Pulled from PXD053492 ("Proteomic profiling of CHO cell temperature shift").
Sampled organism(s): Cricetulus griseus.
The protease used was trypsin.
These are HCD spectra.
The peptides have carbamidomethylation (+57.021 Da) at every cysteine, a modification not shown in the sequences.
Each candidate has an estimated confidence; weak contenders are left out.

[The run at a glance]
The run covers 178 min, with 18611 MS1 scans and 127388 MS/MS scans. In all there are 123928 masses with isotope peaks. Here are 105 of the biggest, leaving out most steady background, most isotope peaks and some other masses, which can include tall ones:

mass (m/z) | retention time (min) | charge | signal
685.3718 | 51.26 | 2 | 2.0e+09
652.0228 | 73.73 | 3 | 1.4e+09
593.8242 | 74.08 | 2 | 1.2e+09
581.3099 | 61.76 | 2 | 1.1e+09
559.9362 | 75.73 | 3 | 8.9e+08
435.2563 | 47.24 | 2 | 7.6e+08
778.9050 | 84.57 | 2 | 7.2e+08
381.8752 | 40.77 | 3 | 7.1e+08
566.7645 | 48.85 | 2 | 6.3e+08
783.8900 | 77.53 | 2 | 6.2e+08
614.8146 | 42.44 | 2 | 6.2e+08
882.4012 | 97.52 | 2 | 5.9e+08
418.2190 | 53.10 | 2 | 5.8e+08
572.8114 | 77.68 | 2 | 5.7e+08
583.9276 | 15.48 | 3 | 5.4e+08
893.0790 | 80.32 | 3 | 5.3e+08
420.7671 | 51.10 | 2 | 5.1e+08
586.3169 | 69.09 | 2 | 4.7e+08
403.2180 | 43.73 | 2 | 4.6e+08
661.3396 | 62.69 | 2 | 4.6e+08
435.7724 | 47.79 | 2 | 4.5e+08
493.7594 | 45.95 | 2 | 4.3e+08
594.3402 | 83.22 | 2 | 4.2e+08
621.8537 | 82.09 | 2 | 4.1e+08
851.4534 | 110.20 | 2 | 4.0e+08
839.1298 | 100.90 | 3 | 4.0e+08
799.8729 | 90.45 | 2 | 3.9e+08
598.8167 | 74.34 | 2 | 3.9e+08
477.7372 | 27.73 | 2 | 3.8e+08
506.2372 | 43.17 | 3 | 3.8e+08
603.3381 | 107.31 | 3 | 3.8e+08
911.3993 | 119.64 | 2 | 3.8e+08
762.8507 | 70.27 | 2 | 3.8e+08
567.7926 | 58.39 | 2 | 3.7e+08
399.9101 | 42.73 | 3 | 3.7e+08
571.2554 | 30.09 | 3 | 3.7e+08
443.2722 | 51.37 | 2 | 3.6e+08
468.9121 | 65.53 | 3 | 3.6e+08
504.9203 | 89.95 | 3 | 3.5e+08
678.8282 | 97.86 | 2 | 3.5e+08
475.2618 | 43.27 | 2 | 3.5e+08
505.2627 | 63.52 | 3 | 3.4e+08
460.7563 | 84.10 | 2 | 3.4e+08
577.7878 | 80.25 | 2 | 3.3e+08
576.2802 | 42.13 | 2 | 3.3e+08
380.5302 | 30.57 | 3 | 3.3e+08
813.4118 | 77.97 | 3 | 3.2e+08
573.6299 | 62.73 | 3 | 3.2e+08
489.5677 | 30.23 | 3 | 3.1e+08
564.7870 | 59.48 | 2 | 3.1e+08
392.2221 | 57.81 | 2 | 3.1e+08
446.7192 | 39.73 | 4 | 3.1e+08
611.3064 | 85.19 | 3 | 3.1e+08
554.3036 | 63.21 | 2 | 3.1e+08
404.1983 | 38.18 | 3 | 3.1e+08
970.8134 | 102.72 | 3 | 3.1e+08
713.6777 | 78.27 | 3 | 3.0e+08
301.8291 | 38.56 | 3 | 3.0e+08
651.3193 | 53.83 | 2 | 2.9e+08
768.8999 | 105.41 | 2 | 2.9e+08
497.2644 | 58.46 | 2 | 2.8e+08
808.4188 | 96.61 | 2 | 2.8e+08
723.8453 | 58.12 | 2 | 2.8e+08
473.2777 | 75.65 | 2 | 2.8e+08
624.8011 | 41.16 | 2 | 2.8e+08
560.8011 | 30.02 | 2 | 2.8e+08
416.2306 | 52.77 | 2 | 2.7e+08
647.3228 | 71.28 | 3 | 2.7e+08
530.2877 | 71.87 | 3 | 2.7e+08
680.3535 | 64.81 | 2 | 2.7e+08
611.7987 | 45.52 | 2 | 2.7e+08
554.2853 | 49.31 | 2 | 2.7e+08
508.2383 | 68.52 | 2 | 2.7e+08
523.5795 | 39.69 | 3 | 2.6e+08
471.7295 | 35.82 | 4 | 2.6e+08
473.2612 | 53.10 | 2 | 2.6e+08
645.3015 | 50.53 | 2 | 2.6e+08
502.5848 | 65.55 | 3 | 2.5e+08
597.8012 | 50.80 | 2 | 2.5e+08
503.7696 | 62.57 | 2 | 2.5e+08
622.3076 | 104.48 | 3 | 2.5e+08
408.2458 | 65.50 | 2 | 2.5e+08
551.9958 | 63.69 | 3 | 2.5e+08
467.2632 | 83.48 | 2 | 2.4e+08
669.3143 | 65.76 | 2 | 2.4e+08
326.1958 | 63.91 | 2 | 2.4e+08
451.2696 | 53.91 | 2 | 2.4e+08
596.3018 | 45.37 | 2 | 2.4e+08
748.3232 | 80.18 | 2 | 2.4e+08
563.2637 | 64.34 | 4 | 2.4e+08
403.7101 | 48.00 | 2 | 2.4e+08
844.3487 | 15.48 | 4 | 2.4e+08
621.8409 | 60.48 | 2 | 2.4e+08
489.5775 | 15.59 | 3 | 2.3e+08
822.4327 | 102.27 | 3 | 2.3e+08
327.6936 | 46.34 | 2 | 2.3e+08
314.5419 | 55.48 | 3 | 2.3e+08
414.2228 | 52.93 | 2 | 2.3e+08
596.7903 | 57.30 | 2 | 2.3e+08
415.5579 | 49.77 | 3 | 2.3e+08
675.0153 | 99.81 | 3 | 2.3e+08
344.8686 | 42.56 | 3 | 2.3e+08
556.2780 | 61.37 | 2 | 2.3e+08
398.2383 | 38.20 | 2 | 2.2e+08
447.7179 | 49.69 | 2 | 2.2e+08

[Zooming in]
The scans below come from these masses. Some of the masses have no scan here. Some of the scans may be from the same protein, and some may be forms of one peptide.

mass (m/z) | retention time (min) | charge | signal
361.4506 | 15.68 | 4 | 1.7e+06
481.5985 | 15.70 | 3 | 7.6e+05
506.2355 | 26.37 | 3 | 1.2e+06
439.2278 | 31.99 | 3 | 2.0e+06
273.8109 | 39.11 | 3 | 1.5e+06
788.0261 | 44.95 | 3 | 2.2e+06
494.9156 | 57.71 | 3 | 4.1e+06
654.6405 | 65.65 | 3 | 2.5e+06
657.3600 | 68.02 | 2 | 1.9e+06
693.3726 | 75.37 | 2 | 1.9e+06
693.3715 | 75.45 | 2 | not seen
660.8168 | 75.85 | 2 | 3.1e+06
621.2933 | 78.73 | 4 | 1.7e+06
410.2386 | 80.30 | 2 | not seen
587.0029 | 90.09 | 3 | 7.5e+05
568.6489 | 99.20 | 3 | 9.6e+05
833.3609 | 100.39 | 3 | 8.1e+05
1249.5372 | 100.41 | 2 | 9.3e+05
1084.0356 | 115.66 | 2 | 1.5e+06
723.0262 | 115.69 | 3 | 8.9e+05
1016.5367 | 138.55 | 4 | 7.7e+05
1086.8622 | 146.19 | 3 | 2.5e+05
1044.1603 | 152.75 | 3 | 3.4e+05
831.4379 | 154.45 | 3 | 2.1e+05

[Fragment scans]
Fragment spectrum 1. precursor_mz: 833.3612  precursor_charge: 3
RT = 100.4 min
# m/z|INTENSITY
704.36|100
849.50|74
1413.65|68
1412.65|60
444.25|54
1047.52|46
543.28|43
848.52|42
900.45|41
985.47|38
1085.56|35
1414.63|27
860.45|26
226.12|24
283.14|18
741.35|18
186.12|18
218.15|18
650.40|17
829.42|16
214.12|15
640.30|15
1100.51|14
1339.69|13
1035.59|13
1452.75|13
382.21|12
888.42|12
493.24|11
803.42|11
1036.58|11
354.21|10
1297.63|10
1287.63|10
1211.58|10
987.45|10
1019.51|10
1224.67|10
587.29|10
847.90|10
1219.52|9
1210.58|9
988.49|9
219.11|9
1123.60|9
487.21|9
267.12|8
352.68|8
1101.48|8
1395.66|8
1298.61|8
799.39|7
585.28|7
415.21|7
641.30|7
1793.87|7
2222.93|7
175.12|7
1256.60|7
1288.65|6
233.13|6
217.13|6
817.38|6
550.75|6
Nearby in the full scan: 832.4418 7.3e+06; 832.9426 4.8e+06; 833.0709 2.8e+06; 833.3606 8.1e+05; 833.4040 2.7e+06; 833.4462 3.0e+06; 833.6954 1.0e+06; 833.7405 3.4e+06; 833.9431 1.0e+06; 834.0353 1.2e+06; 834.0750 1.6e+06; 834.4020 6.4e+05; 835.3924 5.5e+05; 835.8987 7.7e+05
Rank 1: YMPGSAGMGTSMAGVDPFTGSSAYR - 0.90
Protein: Phospholipase A-2-activating protein (Plaa, G3HH63)
Peaks accounted for: 175.12 (y1), 267.12 (a2), 283.14 (y5-H2O++), 493.24 (y9++), 550.75 (y10++), 640.30 (y6), 741.35 (y7), 888.42 (y8), 985.47 (y9), 1100.51 (y10), 1256.60 (y12)
Another precursor seems to contribute: RGPFELEAFYSDPQGVPYPEAK/3 at m/z 833.07, with 218.15 (y2), 444.25 (y4), 587.29 (b5), 704.36 (y6), 829.42 (b7), 860.45 (y8), 900.45 (b8), 1047.52 (b9), 1085.56 (y10), 1210.58 (b10), 1297.63 (b11), 1412.65 (b12)

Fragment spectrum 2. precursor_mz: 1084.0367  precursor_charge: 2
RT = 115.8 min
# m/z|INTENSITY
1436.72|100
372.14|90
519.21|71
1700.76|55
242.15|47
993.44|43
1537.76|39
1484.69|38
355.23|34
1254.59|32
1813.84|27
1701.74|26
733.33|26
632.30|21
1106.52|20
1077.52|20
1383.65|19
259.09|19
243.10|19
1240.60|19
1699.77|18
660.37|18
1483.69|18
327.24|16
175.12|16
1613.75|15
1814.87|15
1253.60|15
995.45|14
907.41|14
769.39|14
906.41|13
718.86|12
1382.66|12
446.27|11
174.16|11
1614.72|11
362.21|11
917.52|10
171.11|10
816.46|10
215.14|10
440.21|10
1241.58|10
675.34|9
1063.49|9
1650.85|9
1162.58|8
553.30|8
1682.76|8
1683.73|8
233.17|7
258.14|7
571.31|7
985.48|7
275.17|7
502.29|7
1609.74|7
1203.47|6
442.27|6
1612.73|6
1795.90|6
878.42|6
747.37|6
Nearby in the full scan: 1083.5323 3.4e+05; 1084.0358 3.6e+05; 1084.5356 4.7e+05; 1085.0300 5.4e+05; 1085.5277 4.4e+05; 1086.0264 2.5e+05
Rank 1: GLAILSETEFLSCANDASIR - 0.99
Protein: Phospholipase A-2-activating protein (Plaa, G3HH63)
Peaks accounted for: 171.11 (b2), 175.12 (y1), 242.15 (b3), 327.24 (a4), 355.23 (b4), 446.27 (y4), 675.34 (y6), 733.33 (y13-H2O++), 906.41 (y8), 907.41 (y8 iso1), 993.44 (y9), 1106.52 (y10), 1253.60 (y11), 1382.66 (y12), 1483.69 (y13), 1612.73 (y14), 1682.76 (y15-NH3), 1699.77 (y15)

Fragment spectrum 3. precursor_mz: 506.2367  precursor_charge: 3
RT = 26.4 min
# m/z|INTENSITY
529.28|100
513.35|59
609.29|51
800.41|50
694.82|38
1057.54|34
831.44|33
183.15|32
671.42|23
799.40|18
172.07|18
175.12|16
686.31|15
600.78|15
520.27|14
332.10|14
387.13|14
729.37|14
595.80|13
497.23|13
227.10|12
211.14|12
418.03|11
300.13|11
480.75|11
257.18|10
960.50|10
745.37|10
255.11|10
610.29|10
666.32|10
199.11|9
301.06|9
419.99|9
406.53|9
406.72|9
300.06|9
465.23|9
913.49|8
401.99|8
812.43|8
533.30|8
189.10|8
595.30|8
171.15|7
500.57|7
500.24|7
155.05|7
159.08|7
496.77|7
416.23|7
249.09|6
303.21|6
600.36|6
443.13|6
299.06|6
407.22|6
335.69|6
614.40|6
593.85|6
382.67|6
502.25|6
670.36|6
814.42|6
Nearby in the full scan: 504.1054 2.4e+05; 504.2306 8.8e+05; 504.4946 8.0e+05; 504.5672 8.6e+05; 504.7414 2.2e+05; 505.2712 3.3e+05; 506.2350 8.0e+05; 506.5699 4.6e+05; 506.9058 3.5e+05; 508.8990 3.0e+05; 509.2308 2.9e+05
Rank 1: GAGNCPECGTPLRK - 0.99
Protein: CDK-activating kinase assembly factor MAT1 (Mnat1, A0A8C2M2X6)
Peaks accounted for: 159.08 (GT internal), 172.07 (GN internal), 183.15 (PL-CO internal), 199.11 (TP internal), 211.14 (PL internal), 227.10 (PE internal), 257.18 (y4++), 300.13 (b4), 303.21 (y2), 332.10 (GNC internal), 387.13 (CPE internal), 416.23 (y7++), 443.13 (b5-NH3), 480.75 (y8++), 513.35 (y4), 520.27 (y9-H2O++), 529.28 (y9++), 600.78 (y10-NH3++), 609.29 (y10++), 614.40 (y5), 666.32 (y11++), 671.42 (y6), 686.31 (y12-NH3++), 694.82 (y12++), 814.42 (y7-NH3), 831.44 (y7), 960.50 (y8), 1057.54 (y9)

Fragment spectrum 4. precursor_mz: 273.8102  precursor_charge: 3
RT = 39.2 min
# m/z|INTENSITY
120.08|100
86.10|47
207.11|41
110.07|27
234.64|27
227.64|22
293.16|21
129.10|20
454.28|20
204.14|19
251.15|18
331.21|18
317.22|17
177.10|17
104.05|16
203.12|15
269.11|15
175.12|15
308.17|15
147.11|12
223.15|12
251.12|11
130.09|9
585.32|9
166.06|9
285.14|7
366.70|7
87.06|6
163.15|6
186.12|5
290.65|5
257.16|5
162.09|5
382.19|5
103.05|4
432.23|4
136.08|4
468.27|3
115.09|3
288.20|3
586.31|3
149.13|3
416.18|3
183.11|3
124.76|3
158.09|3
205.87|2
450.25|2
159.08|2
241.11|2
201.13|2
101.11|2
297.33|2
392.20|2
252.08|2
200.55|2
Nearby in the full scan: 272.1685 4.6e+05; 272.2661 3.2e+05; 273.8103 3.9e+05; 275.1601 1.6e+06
Rank 1: SFMHIGK - 0.99
Protein: GDP-mannose 4,6 dehydratase (GMDS, Q8K3X3)
Peaks accounted for: 86.10 (immonium L/I), 101.11 (immonium K), 104.05 (immonium M), 110.07 (immonium H), 120.08 (immonium F), 129.10 (y1-H2O), 130.09 (y1-NH3), 147.11 (y1), 186.12 (y2-H2O), 204.14 (y2), 207.11 (a2), 223.15 (HI-CO internal), 227.64 (y4++), 241.11 (MH-CO internal), 251.15 (HI internal), 269.11 (MH internal), 293.16 (y5++), 308.17 (HIG internal), 317.22 (y3), 366.70 (y6++), 382.19 (MHI internal), 416.18 (FMH internal), 454.28 (y4), 585.32 (y5)

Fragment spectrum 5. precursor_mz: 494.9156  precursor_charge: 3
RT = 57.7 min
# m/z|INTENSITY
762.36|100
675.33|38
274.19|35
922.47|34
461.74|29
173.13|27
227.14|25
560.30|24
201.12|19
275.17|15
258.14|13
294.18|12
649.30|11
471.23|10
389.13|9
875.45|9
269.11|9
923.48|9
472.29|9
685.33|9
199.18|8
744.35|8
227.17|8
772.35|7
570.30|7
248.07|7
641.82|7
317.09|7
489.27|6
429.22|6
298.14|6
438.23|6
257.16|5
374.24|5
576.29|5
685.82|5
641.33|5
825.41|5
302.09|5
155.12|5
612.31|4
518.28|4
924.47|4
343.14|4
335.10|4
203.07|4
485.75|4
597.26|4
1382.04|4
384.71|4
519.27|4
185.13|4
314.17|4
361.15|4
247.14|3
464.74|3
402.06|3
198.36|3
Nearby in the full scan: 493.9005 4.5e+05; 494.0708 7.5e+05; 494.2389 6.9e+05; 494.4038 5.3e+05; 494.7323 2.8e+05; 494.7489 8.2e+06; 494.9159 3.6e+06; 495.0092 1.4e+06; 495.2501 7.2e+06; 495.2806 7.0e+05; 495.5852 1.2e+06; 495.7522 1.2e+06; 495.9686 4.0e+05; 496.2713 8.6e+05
Rank 1: LSCSLPGHELDVR - 0.99
Protein: Phospholipase A-2-activating protein (Plaa, G3HH63)
Peaks accounted for: 173.13 (a2), 201.12 (b2), 257.16 (y2-NH3), 274.19 (y2), 317.09 (SCS-H2O internal), 335.10 (SCS internal), 343.14 (b3-H2O), 361.15 (b3), 384.71 (y6++), 461.74 (y8++), 518.28 (y9++), 641.82 (y11++), 649.30 (PGHELD internal), 685.33 (y12++), 825.41 (y7), 922.47 (y8)

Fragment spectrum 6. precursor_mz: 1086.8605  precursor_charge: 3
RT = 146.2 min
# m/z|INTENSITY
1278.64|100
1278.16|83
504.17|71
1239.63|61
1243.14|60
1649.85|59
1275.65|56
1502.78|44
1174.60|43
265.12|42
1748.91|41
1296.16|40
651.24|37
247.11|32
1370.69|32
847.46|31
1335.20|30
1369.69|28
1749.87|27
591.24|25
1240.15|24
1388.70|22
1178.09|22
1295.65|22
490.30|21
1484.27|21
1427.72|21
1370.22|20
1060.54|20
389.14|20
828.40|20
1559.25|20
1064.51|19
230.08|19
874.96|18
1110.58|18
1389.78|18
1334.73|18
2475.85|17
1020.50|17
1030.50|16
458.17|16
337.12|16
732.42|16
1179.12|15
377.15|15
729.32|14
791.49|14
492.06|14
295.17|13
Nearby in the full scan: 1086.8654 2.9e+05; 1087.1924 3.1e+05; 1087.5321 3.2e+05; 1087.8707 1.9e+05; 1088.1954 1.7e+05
Rank 1: EYNDFLEEVEEIVFNLTNNVDLENTKK - 0.90
Protein: CDK-activating kinase assembly factor MAT1 (Mnat1, A0A8C2M2X6)
Peaks accounted for: 265.12 (a2), 389.14 (b3-H2O), 490.30 (y4), 504.17 (b4-H2O), 651.24 (b5-H2O), 732.42 (y6), 847.46 (y7), 874.96 (y15++), 1060.54 (y9), 1174.60 (y10), 1275.65 (y11), 1295.65 (y22++), 1502.78 (y13), 1649.85 (y14), 1748.91 (y15)

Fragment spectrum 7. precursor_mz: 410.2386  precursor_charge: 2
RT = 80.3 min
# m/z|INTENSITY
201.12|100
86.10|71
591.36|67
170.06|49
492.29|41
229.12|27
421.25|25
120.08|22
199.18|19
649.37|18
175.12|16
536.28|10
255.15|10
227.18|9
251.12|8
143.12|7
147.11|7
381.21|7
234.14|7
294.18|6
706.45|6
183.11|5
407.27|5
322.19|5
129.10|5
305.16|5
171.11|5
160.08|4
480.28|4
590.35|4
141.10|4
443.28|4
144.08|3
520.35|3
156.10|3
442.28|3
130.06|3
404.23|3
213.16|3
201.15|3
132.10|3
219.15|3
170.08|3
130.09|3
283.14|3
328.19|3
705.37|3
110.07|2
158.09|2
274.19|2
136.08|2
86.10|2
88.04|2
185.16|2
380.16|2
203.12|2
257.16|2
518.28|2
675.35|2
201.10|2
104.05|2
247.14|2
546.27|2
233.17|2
Rank 1: DIVAVFR - 0.99
Protein: Large ribosomal subunit protein uL10m (H671_7g18574, A0A061HWA5)
Peaks accounted for: 86.10 (immonium L/I), 88.04 (a1), 120.08 (immonium F), 143.12 (VA-CO internal), 158.09 (y1-NH3), 171.11 (VA internal), 175.12 (y1), 185.16 (IV-CO internal), 201.12 (a2), 213.16 (IV internal), 219.15 (VF-CO internal), 229.12 (b2), 247.14 (VF internal), 305.16 (y2-NH3), 322.19 (y2), 328.19 (b3), 381.21 (b4-H2O), 404.23 (y3-NH3), 421.25 (y3), 480.28 (b5-H2O), 492.29 (y4), 591.36 (y5)

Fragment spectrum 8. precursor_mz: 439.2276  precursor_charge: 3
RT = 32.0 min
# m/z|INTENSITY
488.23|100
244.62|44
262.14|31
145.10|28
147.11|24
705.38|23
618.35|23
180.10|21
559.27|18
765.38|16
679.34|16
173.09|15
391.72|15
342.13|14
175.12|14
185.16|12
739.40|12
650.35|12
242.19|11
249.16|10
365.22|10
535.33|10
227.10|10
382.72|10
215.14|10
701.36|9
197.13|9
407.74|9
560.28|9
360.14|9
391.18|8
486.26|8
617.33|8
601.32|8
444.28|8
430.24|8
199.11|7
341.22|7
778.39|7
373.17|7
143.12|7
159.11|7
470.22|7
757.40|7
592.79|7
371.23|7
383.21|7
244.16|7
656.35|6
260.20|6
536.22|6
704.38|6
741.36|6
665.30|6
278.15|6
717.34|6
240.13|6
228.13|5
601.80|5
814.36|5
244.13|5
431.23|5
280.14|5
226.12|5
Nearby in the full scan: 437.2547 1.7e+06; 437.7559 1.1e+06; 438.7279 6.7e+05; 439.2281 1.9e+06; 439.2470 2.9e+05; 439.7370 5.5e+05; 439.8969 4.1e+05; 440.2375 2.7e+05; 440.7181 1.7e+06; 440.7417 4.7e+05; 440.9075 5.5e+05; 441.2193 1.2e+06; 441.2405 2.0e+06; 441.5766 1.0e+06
Rank 1: LKELN[+0.9840]GTAPEDK - 0.95
Protein: Phospholipase A-2-activating protein (Plaa, G3HH63)
Peaks accounted for: 145.10 (TA-CO internal), 147.11 (y1), 173.09 (TA internal), 199.11 (PE-CO internal), 227.10 (PE internal), 242.19 (b2), 244.13 (y2-H2O), 244.62 (y4++), 262.14 (y2), 280.14 (y5++), 342.13 (PED internal), 371.23 (b3), 373.17 (y3-H2O), 391.18 (y3), 470.22 (y4-H2O), 486.26 (KELN[+0.9840] internal), 488.23 (y4), 559.27 (y5), 592.79 (y11-H2O++), 601.80 (y11++), 717.34 (y7), 739.40 (b7-H2O), 757.40 (b7), 814.36 (y8-H2O)

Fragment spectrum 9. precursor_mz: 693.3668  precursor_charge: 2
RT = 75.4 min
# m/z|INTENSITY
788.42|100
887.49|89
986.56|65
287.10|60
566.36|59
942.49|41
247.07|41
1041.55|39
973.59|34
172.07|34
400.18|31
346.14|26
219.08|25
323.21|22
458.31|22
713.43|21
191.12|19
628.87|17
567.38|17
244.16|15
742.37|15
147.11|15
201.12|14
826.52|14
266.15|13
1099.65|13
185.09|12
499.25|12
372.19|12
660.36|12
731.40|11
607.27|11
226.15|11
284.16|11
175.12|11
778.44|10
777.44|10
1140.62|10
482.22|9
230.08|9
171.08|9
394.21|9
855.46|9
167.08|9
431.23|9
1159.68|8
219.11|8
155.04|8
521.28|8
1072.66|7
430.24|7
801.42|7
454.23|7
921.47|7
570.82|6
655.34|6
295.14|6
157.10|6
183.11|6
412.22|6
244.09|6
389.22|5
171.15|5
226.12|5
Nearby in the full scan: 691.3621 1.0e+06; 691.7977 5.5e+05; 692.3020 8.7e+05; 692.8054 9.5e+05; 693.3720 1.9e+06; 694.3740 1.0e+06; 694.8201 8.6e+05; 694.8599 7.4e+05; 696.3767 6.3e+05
Rank 1: NGDIVVGASDGIIR - 0.99
Protein: Phospholipase A-2-activating protein (Plaa, G3HH63)
Peaks accounted for: 155.04 (b2-NH3), 157.10 (VG internal), 172.07 (b2), 175.12 (y1), 287.10 (b3), 372.19 (a4), 400.18 (b4), 458.31 (y4), 482.22 (b5-NH3), 499.25 (b5), 655.34 (b7), 660.36 (y6), 731.40 (y7), 788.42 (y8), 887.49 (y9), 986.56 (y10), 1099.65 (y11)

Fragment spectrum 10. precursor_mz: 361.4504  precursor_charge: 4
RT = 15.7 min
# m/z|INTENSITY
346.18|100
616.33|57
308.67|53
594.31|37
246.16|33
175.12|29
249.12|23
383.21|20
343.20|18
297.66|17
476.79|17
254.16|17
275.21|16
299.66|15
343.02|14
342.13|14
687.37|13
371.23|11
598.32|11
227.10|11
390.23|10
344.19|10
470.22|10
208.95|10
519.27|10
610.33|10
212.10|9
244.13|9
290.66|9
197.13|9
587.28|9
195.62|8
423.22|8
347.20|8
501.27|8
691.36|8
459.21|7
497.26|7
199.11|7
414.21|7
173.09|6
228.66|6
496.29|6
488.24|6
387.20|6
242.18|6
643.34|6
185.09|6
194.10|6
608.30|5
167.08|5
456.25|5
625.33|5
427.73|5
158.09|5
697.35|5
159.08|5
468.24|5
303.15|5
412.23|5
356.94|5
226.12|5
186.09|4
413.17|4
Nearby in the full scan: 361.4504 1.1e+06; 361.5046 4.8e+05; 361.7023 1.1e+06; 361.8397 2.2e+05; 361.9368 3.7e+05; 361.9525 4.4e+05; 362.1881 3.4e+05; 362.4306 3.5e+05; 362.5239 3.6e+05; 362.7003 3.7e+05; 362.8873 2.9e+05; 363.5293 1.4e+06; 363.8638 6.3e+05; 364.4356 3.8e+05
Rank 1: LKELNGTAPEDKK - 0.99
Protein: Phospholipase A-2-activating protein (Plaa, G3HH63)
Peaks accounted for: 195.62 (y3++), 242.18 (b2), 275.21 (y2), 299.66 (y5-H2O++), 308.67 (y5++), 342.13 (PED internal), 344.19 (y6++), 371.23 (b3), 390.23 (y3), 413.17 (APED internal), 414.21 (y8-H2O++), 423.22 (y8++), 470.22 (PEDK internal), 501.27 (y4-H2O), 519.27 (y4), 598.32 (y5-H2O), 616.33 (y5), 687.37 (y6)

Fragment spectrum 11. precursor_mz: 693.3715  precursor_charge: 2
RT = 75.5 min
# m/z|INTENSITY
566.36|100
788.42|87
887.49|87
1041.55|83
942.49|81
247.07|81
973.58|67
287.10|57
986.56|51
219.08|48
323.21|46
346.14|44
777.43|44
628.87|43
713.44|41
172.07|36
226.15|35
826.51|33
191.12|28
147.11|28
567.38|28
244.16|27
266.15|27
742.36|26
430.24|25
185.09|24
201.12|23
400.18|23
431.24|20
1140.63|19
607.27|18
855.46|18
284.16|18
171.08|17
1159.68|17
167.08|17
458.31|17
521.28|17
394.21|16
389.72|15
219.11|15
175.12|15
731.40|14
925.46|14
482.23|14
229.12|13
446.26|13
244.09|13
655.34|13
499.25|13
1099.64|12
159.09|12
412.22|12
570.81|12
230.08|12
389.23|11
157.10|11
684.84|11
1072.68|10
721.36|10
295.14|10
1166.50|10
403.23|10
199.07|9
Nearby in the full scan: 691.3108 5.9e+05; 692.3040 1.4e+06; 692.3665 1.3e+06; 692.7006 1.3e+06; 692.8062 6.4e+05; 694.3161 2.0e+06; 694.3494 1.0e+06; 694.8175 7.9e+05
Same precursor as scan 9 and at about the same time. The peaks in common include scan 9's b7, y1, y4, y7, y8, y9, y10 and y11.
Rank 1: NGDIVVGASDGIIR - 0.99
Protein: Phospholipase A-2-activating protein (Plaa, G3HH63)
Peaks accounted for: 172.07 (b2), 175.12 (y1), 287.10 (b3), 400.18 (b4), 458.31 (y4), 482.23 (b5-NH3), 499.25 (b5), 655.34 (b7), 731.40 (y7), 788.42 (y8), 887.49 (y9), 986.56 (y10), 1099.64 (y11)

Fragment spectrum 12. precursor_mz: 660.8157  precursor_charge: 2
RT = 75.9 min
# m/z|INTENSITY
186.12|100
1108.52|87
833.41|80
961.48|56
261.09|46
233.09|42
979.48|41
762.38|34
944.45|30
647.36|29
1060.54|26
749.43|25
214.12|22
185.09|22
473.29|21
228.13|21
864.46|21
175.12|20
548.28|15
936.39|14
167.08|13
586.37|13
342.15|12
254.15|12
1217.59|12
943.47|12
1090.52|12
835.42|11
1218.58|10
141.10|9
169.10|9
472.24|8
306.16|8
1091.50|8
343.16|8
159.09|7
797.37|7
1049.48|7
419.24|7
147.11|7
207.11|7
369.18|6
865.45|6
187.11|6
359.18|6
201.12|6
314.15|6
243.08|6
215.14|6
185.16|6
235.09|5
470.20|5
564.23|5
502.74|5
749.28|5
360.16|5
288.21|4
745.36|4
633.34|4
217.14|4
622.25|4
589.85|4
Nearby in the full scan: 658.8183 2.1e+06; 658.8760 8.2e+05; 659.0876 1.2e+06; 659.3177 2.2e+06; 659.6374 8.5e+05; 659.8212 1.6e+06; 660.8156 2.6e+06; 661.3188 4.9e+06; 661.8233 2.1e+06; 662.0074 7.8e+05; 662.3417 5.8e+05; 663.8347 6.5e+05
Rank 1: EMVQADVELMR - 0.99
Protein: GDP-mannose 4,6 dehydratase (GMDS, Q8K3X3)
Peaks accounted for: 175.12 (y1), 228.13 (VQ internal), 233.09 (a2), 243.08 (b2-H2O), 261.09 (b2), 306.16 (y2), 342.15 (b3-H2O), 359.18 (MVQ internal), 360.16 (b3), 419.24 (y3), 470.20 (b4-H2O), 472.24 (y8-H2O++), 548.28 (y4), 647.36 (y5), 745.36 (y6-NH3), 762.38 (y6), 833.41 (y7), 943.47 (y8-H2O), 944.45 (y8-NH3), 961.48 (y8), 1060.54 (y9)

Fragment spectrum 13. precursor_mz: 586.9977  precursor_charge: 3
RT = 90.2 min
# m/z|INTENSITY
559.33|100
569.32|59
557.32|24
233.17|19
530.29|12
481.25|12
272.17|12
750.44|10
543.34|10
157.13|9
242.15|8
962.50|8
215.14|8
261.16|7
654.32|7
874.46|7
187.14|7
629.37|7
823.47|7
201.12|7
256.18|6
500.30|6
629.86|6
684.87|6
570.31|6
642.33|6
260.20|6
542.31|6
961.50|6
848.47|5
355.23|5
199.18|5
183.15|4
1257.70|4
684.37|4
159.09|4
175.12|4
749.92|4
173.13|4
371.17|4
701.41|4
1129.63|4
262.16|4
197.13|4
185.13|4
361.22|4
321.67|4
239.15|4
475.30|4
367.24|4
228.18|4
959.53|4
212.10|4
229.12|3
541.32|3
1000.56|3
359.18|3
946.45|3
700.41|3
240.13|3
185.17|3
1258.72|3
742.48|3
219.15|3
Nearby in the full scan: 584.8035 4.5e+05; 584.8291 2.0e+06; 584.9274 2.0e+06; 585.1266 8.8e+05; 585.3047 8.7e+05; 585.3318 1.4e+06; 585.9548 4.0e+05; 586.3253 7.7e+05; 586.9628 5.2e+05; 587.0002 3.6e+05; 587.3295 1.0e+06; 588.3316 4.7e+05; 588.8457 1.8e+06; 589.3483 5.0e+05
Rank 1: LFLQKEEELQQILK - 0.90
Protein: CDK-activating kinase assembly factor MAT1 (Mnat1, A0A8C2M2X6)
Peaks accounted for: 187.14 (y3++), 233.17 (a2), 260.20 (y2), 261.16 (b2), 684.87 (b11-H2O++), 742.48 (y6), 749.92 (y12++), 823.47 (y13++), 1000.56 (y8), 1257.70 (y10)

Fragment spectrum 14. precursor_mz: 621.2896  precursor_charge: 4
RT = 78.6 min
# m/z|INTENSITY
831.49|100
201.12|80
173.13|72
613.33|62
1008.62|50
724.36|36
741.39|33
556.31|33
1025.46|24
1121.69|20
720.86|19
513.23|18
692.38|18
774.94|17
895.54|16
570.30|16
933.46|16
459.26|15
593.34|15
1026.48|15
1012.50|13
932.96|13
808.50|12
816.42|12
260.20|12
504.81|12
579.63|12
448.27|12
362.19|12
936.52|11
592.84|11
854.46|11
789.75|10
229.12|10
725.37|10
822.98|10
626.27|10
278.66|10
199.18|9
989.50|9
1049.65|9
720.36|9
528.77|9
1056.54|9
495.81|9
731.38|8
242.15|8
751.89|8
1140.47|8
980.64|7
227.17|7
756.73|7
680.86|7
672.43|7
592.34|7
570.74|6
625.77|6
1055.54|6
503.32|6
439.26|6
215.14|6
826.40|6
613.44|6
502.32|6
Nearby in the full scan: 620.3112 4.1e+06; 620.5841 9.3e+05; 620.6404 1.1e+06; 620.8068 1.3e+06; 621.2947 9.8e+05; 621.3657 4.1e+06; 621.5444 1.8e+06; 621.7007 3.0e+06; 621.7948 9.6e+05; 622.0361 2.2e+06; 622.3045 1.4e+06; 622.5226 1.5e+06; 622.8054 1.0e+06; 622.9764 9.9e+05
Rank 1: ILAHLTGTEFMQDPDEDYMKK - 0.60
Protein: Drebrin (H671_3g8828, A0A061IAS8), if the peptide is right
Peaks accounted for: 199.18 (a2), 227.17 (b2), 513.23 (y8++), 570.74 (y9++), 625.77 (y10-H2O++), 626.27 (y10-NH3++), 720.36 (b13-H2O++), 720.86 (b13-NH3++), 826.40 (b15-H2O++), 936.52 (b9), 1025.46 (y8), 1140.47 (y9)
Another precursor seems to contribute: TVLQRPLSLIQGPPGTGK/3 at m/z 621.36, with 201.12 (b2), 556.31 (y6), 613.33 (y7), 741.39 (y8), 808.50 (b7), 895.54 (b8), 1008.62 (b9), 1121.69 (b10)

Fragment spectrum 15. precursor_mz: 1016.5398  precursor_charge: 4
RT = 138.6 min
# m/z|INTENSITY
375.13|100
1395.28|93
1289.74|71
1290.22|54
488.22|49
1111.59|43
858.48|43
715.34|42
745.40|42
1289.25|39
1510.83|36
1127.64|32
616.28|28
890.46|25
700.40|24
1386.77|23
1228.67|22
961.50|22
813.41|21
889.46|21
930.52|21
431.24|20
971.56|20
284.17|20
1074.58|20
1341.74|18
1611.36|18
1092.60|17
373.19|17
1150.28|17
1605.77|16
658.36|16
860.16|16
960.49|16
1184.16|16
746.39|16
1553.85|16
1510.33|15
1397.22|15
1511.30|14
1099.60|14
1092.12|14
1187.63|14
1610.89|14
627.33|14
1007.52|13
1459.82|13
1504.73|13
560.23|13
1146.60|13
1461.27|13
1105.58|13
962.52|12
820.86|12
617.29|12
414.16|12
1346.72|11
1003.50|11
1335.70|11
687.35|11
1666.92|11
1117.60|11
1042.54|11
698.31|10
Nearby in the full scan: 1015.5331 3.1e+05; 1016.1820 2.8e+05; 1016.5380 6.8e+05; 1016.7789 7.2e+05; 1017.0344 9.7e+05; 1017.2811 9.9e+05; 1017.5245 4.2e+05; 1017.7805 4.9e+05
Rank 1: DQMLQVQNSTEPDPLLATLEKQEIIEQLLSNIFHK - 0.90
Protein: Serine/threonine-protein phosphatase 6 regulatory subunit 3 isoform X1 (Ppp6r3, A0A9J7JKW5)
Peaks accounted for: 284.17 (y2), 373.19 (QML internal), 375.13 (b3), 431.24 (y3), 488.22 (b4), 616.28 (b5), 658.36 (y5), 687.35 (a6), 698.31 (b6-NH3), 715.34 (b6), 745.40 (y6), 858.48 (y7), 930.52 (y24+++), 971.56 (y8), 1092.12 (y18++), 1127.64 (y19++), 1184.16 (y20++), 1228.67 (y10), 1289.25 (y22++), 1289.74 (y22++ iso1), 1341.74 (y11), 1346.72 (y23++), 1386.77 (y24-NH3++), 1395.28 (y24++), 1459.82 (y25++), 1510.33 (y26++), 1510.83 (y26++ iso1), 1553.85 (y27++), 1610.89 (y28++)

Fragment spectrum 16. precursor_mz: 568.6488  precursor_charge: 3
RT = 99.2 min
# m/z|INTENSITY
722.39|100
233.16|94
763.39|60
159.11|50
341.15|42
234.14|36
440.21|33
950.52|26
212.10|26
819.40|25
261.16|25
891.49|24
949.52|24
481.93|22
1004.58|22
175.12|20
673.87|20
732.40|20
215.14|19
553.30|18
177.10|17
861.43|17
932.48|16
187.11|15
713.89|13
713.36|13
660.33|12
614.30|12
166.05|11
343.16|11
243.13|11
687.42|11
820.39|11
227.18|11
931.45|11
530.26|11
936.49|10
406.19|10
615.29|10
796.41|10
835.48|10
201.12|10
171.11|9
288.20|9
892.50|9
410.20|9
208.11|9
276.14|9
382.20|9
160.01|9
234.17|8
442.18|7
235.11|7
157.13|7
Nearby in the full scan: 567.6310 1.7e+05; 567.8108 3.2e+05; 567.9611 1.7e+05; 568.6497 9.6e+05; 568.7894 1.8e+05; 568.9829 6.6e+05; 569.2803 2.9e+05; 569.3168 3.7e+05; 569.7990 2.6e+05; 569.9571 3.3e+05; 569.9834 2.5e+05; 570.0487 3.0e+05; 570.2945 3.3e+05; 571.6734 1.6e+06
Rank 1: IFPNEVLKPFLGDSK - 0.99
Protein: Large ribosomal subunit protein uL10m (H671_7g18574, A0A061HWA5)
Peaks accounted for: 233.16 (a2), 234.14 (y2), 261.16 (b2), 341.15 (PNE internal), 343.16 (NEV internal), 382.20 (y7++), 406.19 (y4), 440.21 (PNEV internal), 481.93 (y13+++), 530.26 (PFLGD internal), 553.30 (PNEVL internal), 673.87 (y12++), 713.89 (y13-NH3++), 722.39 (y13++), 763.39 (y7), 796.41 (b7-NH3), 891.49 (y8), 1004.58 (y9)

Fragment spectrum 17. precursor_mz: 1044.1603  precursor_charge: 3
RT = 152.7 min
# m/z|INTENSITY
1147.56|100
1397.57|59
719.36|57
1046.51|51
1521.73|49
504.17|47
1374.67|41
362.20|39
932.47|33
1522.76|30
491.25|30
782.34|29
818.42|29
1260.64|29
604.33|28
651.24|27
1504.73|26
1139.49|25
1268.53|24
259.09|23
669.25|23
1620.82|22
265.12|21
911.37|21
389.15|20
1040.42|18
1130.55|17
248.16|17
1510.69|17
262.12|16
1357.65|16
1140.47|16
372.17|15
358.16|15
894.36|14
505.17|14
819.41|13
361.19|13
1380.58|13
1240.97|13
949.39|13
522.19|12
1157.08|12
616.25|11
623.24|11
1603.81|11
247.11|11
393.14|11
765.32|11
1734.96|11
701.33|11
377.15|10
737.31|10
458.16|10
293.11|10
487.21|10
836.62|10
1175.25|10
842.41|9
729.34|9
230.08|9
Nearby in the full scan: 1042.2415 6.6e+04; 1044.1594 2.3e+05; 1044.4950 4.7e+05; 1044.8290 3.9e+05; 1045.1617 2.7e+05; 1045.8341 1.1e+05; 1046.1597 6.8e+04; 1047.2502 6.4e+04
Compared with scan 6, the neutral mass is about 128.10 Da lighter. Moved by the same mass: scan 6's y4 to 362.20 (y3 here), y6 to 604.33 (y5 here), y7 to 719.36 (y6 here), y10 to 1046.51 (y9 here), y11 to 1147.56 (y10 here).
Rank 1: EYNDFLEEVEEIVFNLTNNVDLENTK - 0.99
Protein: CDK-activating kinase assembly factor MAT1 (Mnat1, A0A8C2M2X6)
Peaks accounted for: 230.08 (ND internal), 248.16 (y2), 259.09 (EE internal), 262.12 (FN internal), 265.12 (a2), 293.11 (b2), 358.16 (EEV internal), 361.19 (VFN internal), 362.20 (y3), 372.17 (LEE internal), 377.15 (NDF internal), 389.15 (b3-H2O), 393.14 (YND internal), 491.25 (y4), 504.17 (b4-H2O), 522.19 (b4), 604.33 (y5), 651.24 (b5-H2O), 669.25 (b5), 719.36 (y6), 782.34 (b6), 818.42 (y7), 894.36 (b7-NH3), 911.37 (b7), 932.47 (y8), 1040.42 (b8), 1046.51 (y9), 1139.49 (b9), 1147.56 (y10), 1260.64 (y11), 1268.53 (b10), 1357.65 (y12-NH3), 1397.57 (b11), 1504.73 (y13-NH3), 1603.81 (y14-NH3), 1620.82 (y14)

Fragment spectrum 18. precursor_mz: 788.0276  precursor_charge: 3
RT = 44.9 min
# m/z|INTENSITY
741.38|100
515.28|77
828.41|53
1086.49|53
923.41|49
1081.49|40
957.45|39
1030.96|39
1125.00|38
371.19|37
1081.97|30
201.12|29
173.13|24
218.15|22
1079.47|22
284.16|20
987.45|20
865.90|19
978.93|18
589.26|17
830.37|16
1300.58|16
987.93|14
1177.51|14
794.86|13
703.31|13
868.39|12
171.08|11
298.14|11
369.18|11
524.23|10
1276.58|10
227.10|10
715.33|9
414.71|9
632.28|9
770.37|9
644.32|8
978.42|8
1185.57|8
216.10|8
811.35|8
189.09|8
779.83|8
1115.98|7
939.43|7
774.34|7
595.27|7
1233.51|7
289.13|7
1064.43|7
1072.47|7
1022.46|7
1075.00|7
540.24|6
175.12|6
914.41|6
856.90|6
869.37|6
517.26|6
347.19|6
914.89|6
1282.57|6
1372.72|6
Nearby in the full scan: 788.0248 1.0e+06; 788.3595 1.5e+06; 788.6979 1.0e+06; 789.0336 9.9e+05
Rank 1: LSTSQDAACKDVEESPEPAEAK - 0.99
Protein: Serine/threonine-protein phosphatase 6 regulatory subunit 3 isoform X1 (Ppp6r3, A0A9J7JKW5)
Peaks accounted for: 171.08 (ST-H2O internal), 173.13 (a2), 189.09 (ST internal), 201.12 (b2), 216.10 (SQ internal), 218.15 (y2), 227.10 (PE internal), 284.16 (b3-H2O), 289.13 (CK internal), 298.14 (EPA internal), 347.19 (y3), 369.18 (PAEA internal), 371.19 (y7++), 414.71 (y8++), 515.28 (y5), 517.26 (b5), 524.23 (PEPAE internal), 589.26 (b11++), 595.27 (PEPAEA internal), 632.28 (b6), 644.32 (y6), 703.31 (b13++), 741.38 (y7), 794.86 (y14++), 811.35 (b15++), 828.41 (y8), 830.37 (y15++), 856.90 (y16-H2O++), 865.90 (y16++), 914.41 (y17-H2O++), 914.89 (y17-NH3++), 923.41 (y17++), 939.43 (y9-H2O), 957.45 (y9), 978.42 (y18-H2O++), 978.93 (y18-NH3++), 987.45 (y18++), 1022.46 (y19-NH3++), 1030.96 (y19++), 1072.47 (y20-H2O++), 1081.49 (y20++), 1086.49 (y10), 1115.98 (y21-H2O++), 1125.00 (y21++), 1177.51 (b11), 1185.57 (y11), 1276.58 (b12), 1282.57 (y12-H2O), 1300.58 (y12)

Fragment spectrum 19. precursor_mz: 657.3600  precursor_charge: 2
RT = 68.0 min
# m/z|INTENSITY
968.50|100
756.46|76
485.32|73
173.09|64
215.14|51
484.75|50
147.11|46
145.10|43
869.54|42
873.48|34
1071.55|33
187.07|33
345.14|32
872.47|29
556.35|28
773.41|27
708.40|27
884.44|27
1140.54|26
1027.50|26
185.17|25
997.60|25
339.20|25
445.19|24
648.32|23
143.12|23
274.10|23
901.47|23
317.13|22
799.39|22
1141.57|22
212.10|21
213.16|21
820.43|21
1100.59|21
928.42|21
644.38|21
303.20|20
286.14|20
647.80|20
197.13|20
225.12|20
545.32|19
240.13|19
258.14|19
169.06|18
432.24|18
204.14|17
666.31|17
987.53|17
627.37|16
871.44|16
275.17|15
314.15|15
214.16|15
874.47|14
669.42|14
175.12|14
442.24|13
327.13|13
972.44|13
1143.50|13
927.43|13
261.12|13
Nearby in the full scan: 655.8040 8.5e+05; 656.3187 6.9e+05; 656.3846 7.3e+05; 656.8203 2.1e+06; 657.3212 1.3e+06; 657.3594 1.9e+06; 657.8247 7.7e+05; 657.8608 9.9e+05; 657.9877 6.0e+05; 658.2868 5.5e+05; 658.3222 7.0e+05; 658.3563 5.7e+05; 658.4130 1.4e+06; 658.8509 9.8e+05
Rank 1: MGQQISLAPIQK - 0.90
Protein: CDK-activating kinase assembly factor MAT1 (Mnat1, A0A8C2M2X6)
Peaks accounted for: 147.11 (y1), 258.14 (y2-NH3), 275.17 (y2), 314.15 (GQQ internal), 317.13 (b3), 339.20 (PIQ internal), 445.19 (b4), 556.35 (y5), 669.42 (y6), 756.46 (y7), 869.54 (y8), 997.60 (y9)

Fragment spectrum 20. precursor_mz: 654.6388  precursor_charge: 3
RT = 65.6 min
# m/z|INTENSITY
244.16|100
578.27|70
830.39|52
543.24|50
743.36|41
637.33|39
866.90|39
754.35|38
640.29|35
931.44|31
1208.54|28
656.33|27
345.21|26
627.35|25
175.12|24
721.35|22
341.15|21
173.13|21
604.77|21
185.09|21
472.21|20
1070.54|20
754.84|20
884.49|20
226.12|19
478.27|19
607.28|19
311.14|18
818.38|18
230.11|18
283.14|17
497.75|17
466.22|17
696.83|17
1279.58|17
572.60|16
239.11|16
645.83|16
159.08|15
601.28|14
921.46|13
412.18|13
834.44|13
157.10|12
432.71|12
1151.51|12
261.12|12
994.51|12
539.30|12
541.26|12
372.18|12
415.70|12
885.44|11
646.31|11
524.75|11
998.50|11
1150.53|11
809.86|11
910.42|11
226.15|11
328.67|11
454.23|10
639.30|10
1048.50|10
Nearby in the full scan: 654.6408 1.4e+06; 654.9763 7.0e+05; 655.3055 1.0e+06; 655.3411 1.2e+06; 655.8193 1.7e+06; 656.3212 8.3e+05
Rank 1: AASPQDLAGGYTSSLACHR - 0.99
Protein: CDK-activating kinase assembly factor MAT1 (Mnat1, A0A8C2M2X6)
Peaks accounted for: 157.10 (SP-CO internal), 159.08 (AS internal), 175.12 (y1), 185.09 (SP internal), 226.12 (PQ internal), 230.11 (b3), 328.67 (y5++), 341.15 (PQD internal), 372.18 (y6++), 415.70 (y7++), 454.23 (PQDL internal), 466.22 (y8++), 472.21 (y3), 543.24 (y4), 578.27 (y16+++), 604.77 (y11++), 607.28 (y17+++), 639.30 (y5-NH3), 640.29 (y12++), 656.33 (y5), 696.83 (y13++), 743.36 (y6), 754.35 (y14++), 809.86 (y15-NH3++), 818.38 (y15++), 830.39 (y7), 866.90 (y16++), 910.42 (y17++), 931.44 (y8), 1151.51 (y10), 1208.54 (y11), 1279.58 (y12)

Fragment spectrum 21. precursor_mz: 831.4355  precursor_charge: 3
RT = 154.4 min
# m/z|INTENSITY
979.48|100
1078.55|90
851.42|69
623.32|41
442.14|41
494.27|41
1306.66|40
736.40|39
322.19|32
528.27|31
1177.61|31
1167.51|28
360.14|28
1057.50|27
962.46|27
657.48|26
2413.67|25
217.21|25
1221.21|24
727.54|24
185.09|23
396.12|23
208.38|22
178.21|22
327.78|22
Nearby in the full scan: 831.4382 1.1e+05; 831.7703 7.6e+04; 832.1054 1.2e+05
Rank 1: AQCLSVISTILEVVQDLEATFR - 0.90
Protein: Phospholipase A-2-activating protein (Plaa, G3HH63)
Peaks accounted for: 322.19 (y2), 360.14 (b3), 494.27 (y4), 623.32 (y5), 736.40 (y6), 851.42 (y7), 962.46 (y8-NH3), 979.48 (y8), 1078.55 (y9), 1177.61 (y10), 1306.66 (y11)

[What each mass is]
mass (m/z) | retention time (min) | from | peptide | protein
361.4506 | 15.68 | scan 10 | LKELNGTAPEDKK | Plaa
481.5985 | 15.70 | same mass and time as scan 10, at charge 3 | LKELNGTAPEDKK | Plaa
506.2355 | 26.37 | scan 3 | GAGNCPECGTPLRK | Mnat1
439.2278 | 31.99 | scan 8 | LKELN[+0.9840]GTAPEDK | Plaa
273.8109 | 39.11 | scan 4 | SFMHIGK | GMDS
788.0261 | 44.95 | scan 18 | LSTSQDAACKDVEESPEPAEAK | Ppp6r3
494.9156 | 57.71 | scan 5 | LSCSLPGHELDVR | Plaa
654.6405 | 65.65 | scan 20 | AASPQDLAGGYTSSLACHR | Mnat1
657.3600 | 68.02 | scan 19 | MGQQISLAPIQK | Mnat1
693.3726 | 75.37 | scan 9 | NGDIVVGASDGIIR | Plaa
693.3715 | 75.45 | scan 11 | NGDIVVGASDGIIR | Plaa
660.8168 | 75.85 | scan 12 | EMVQADVELMR | GMDS
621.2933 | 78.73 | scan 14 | ILAHLTGTEFMQDPDEDYMKK (uncertain) | Drebrin (A0A061IAS8), if the peptide is right
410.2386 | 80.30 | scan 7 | DIVAVFR | Large ribosomal subunit protein uL10m (A0A061HWA5)
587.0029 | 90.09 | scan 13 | LFLQKEEELQQILK | Mnat1
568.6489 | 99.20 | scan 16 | IFPNEVLKPFLGDSK | Large ribosomal subunit protein uL10m (A0A061HWA5)
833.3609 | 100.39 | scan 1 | YMPGSAGMGTSMAGVDPFTGSSAYR | Plaa
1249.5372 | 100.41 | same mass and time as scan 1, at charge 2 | YMPGSAGMGTSMAGVDPFTGSSAYR | Plaa
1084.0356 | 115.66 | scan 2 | GLAILSETEFLSCANDASIR | Plaa
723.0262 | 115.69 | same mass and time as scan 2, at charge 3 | GLAILSETEFLSCANDASIR | Plaa
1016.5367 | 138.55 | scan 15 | DQMLQVQNSTEPDPLLATLEKQEIIEQLLSNIFHK | Ppp6r3
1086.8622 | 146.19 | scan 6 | EYNDFLEEVEEIVFNLTNNVDLENTKK | Mnat1
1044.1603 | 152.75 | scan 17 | EYNDFLEEVEEIVFNLTNNVDLENTK | Mnat1
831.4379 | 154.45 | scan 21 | AQCLSVISTILEVVQDLEATFR | Plaa

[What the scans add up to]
- Scans 1, 2, 5, 8, 9, 10, 11 and 21: 7 peptides of Phospholipase A-2-activating protein (Plaa, G3HH63). These scans cover residues 10-22, 196-215, 282-295, 500-524, 555-567 and 723-744 of its 795 residues.
- Scans 3, 6, 13, 17, 19 and 20: 6 peptides of CDK-activating kinase assembly factor MAT1 (Mnat1, A0A8C2M2X6). These scans cover residues 42-55, 94-120, 163-176, 229-240 and 277-295 of its 309 residues.
- Scans 4 and 12: 2 peptides of GDP-mannose 4,6 dehydratase (GMDS, Q8K3X3). These scans cover residues 288-294 and 357-367 of its 372 residues.
- Scans 7 and 16: 2 peptides of Large ribosomal subunit protein uL10m (H671_7g18574, A0A061HWA5). These scans cover residues 346-352 and 386-400 of its 523 residues.
- Scans 15 and 18: 2 peptides of Serine/threonine-protein phosphatase 6 regulatory subunit 3 isoform X1 (Ppp6r3, A0A9J7JKW5). These scans cover residues 224-258 and 822-843 of its 889 residues.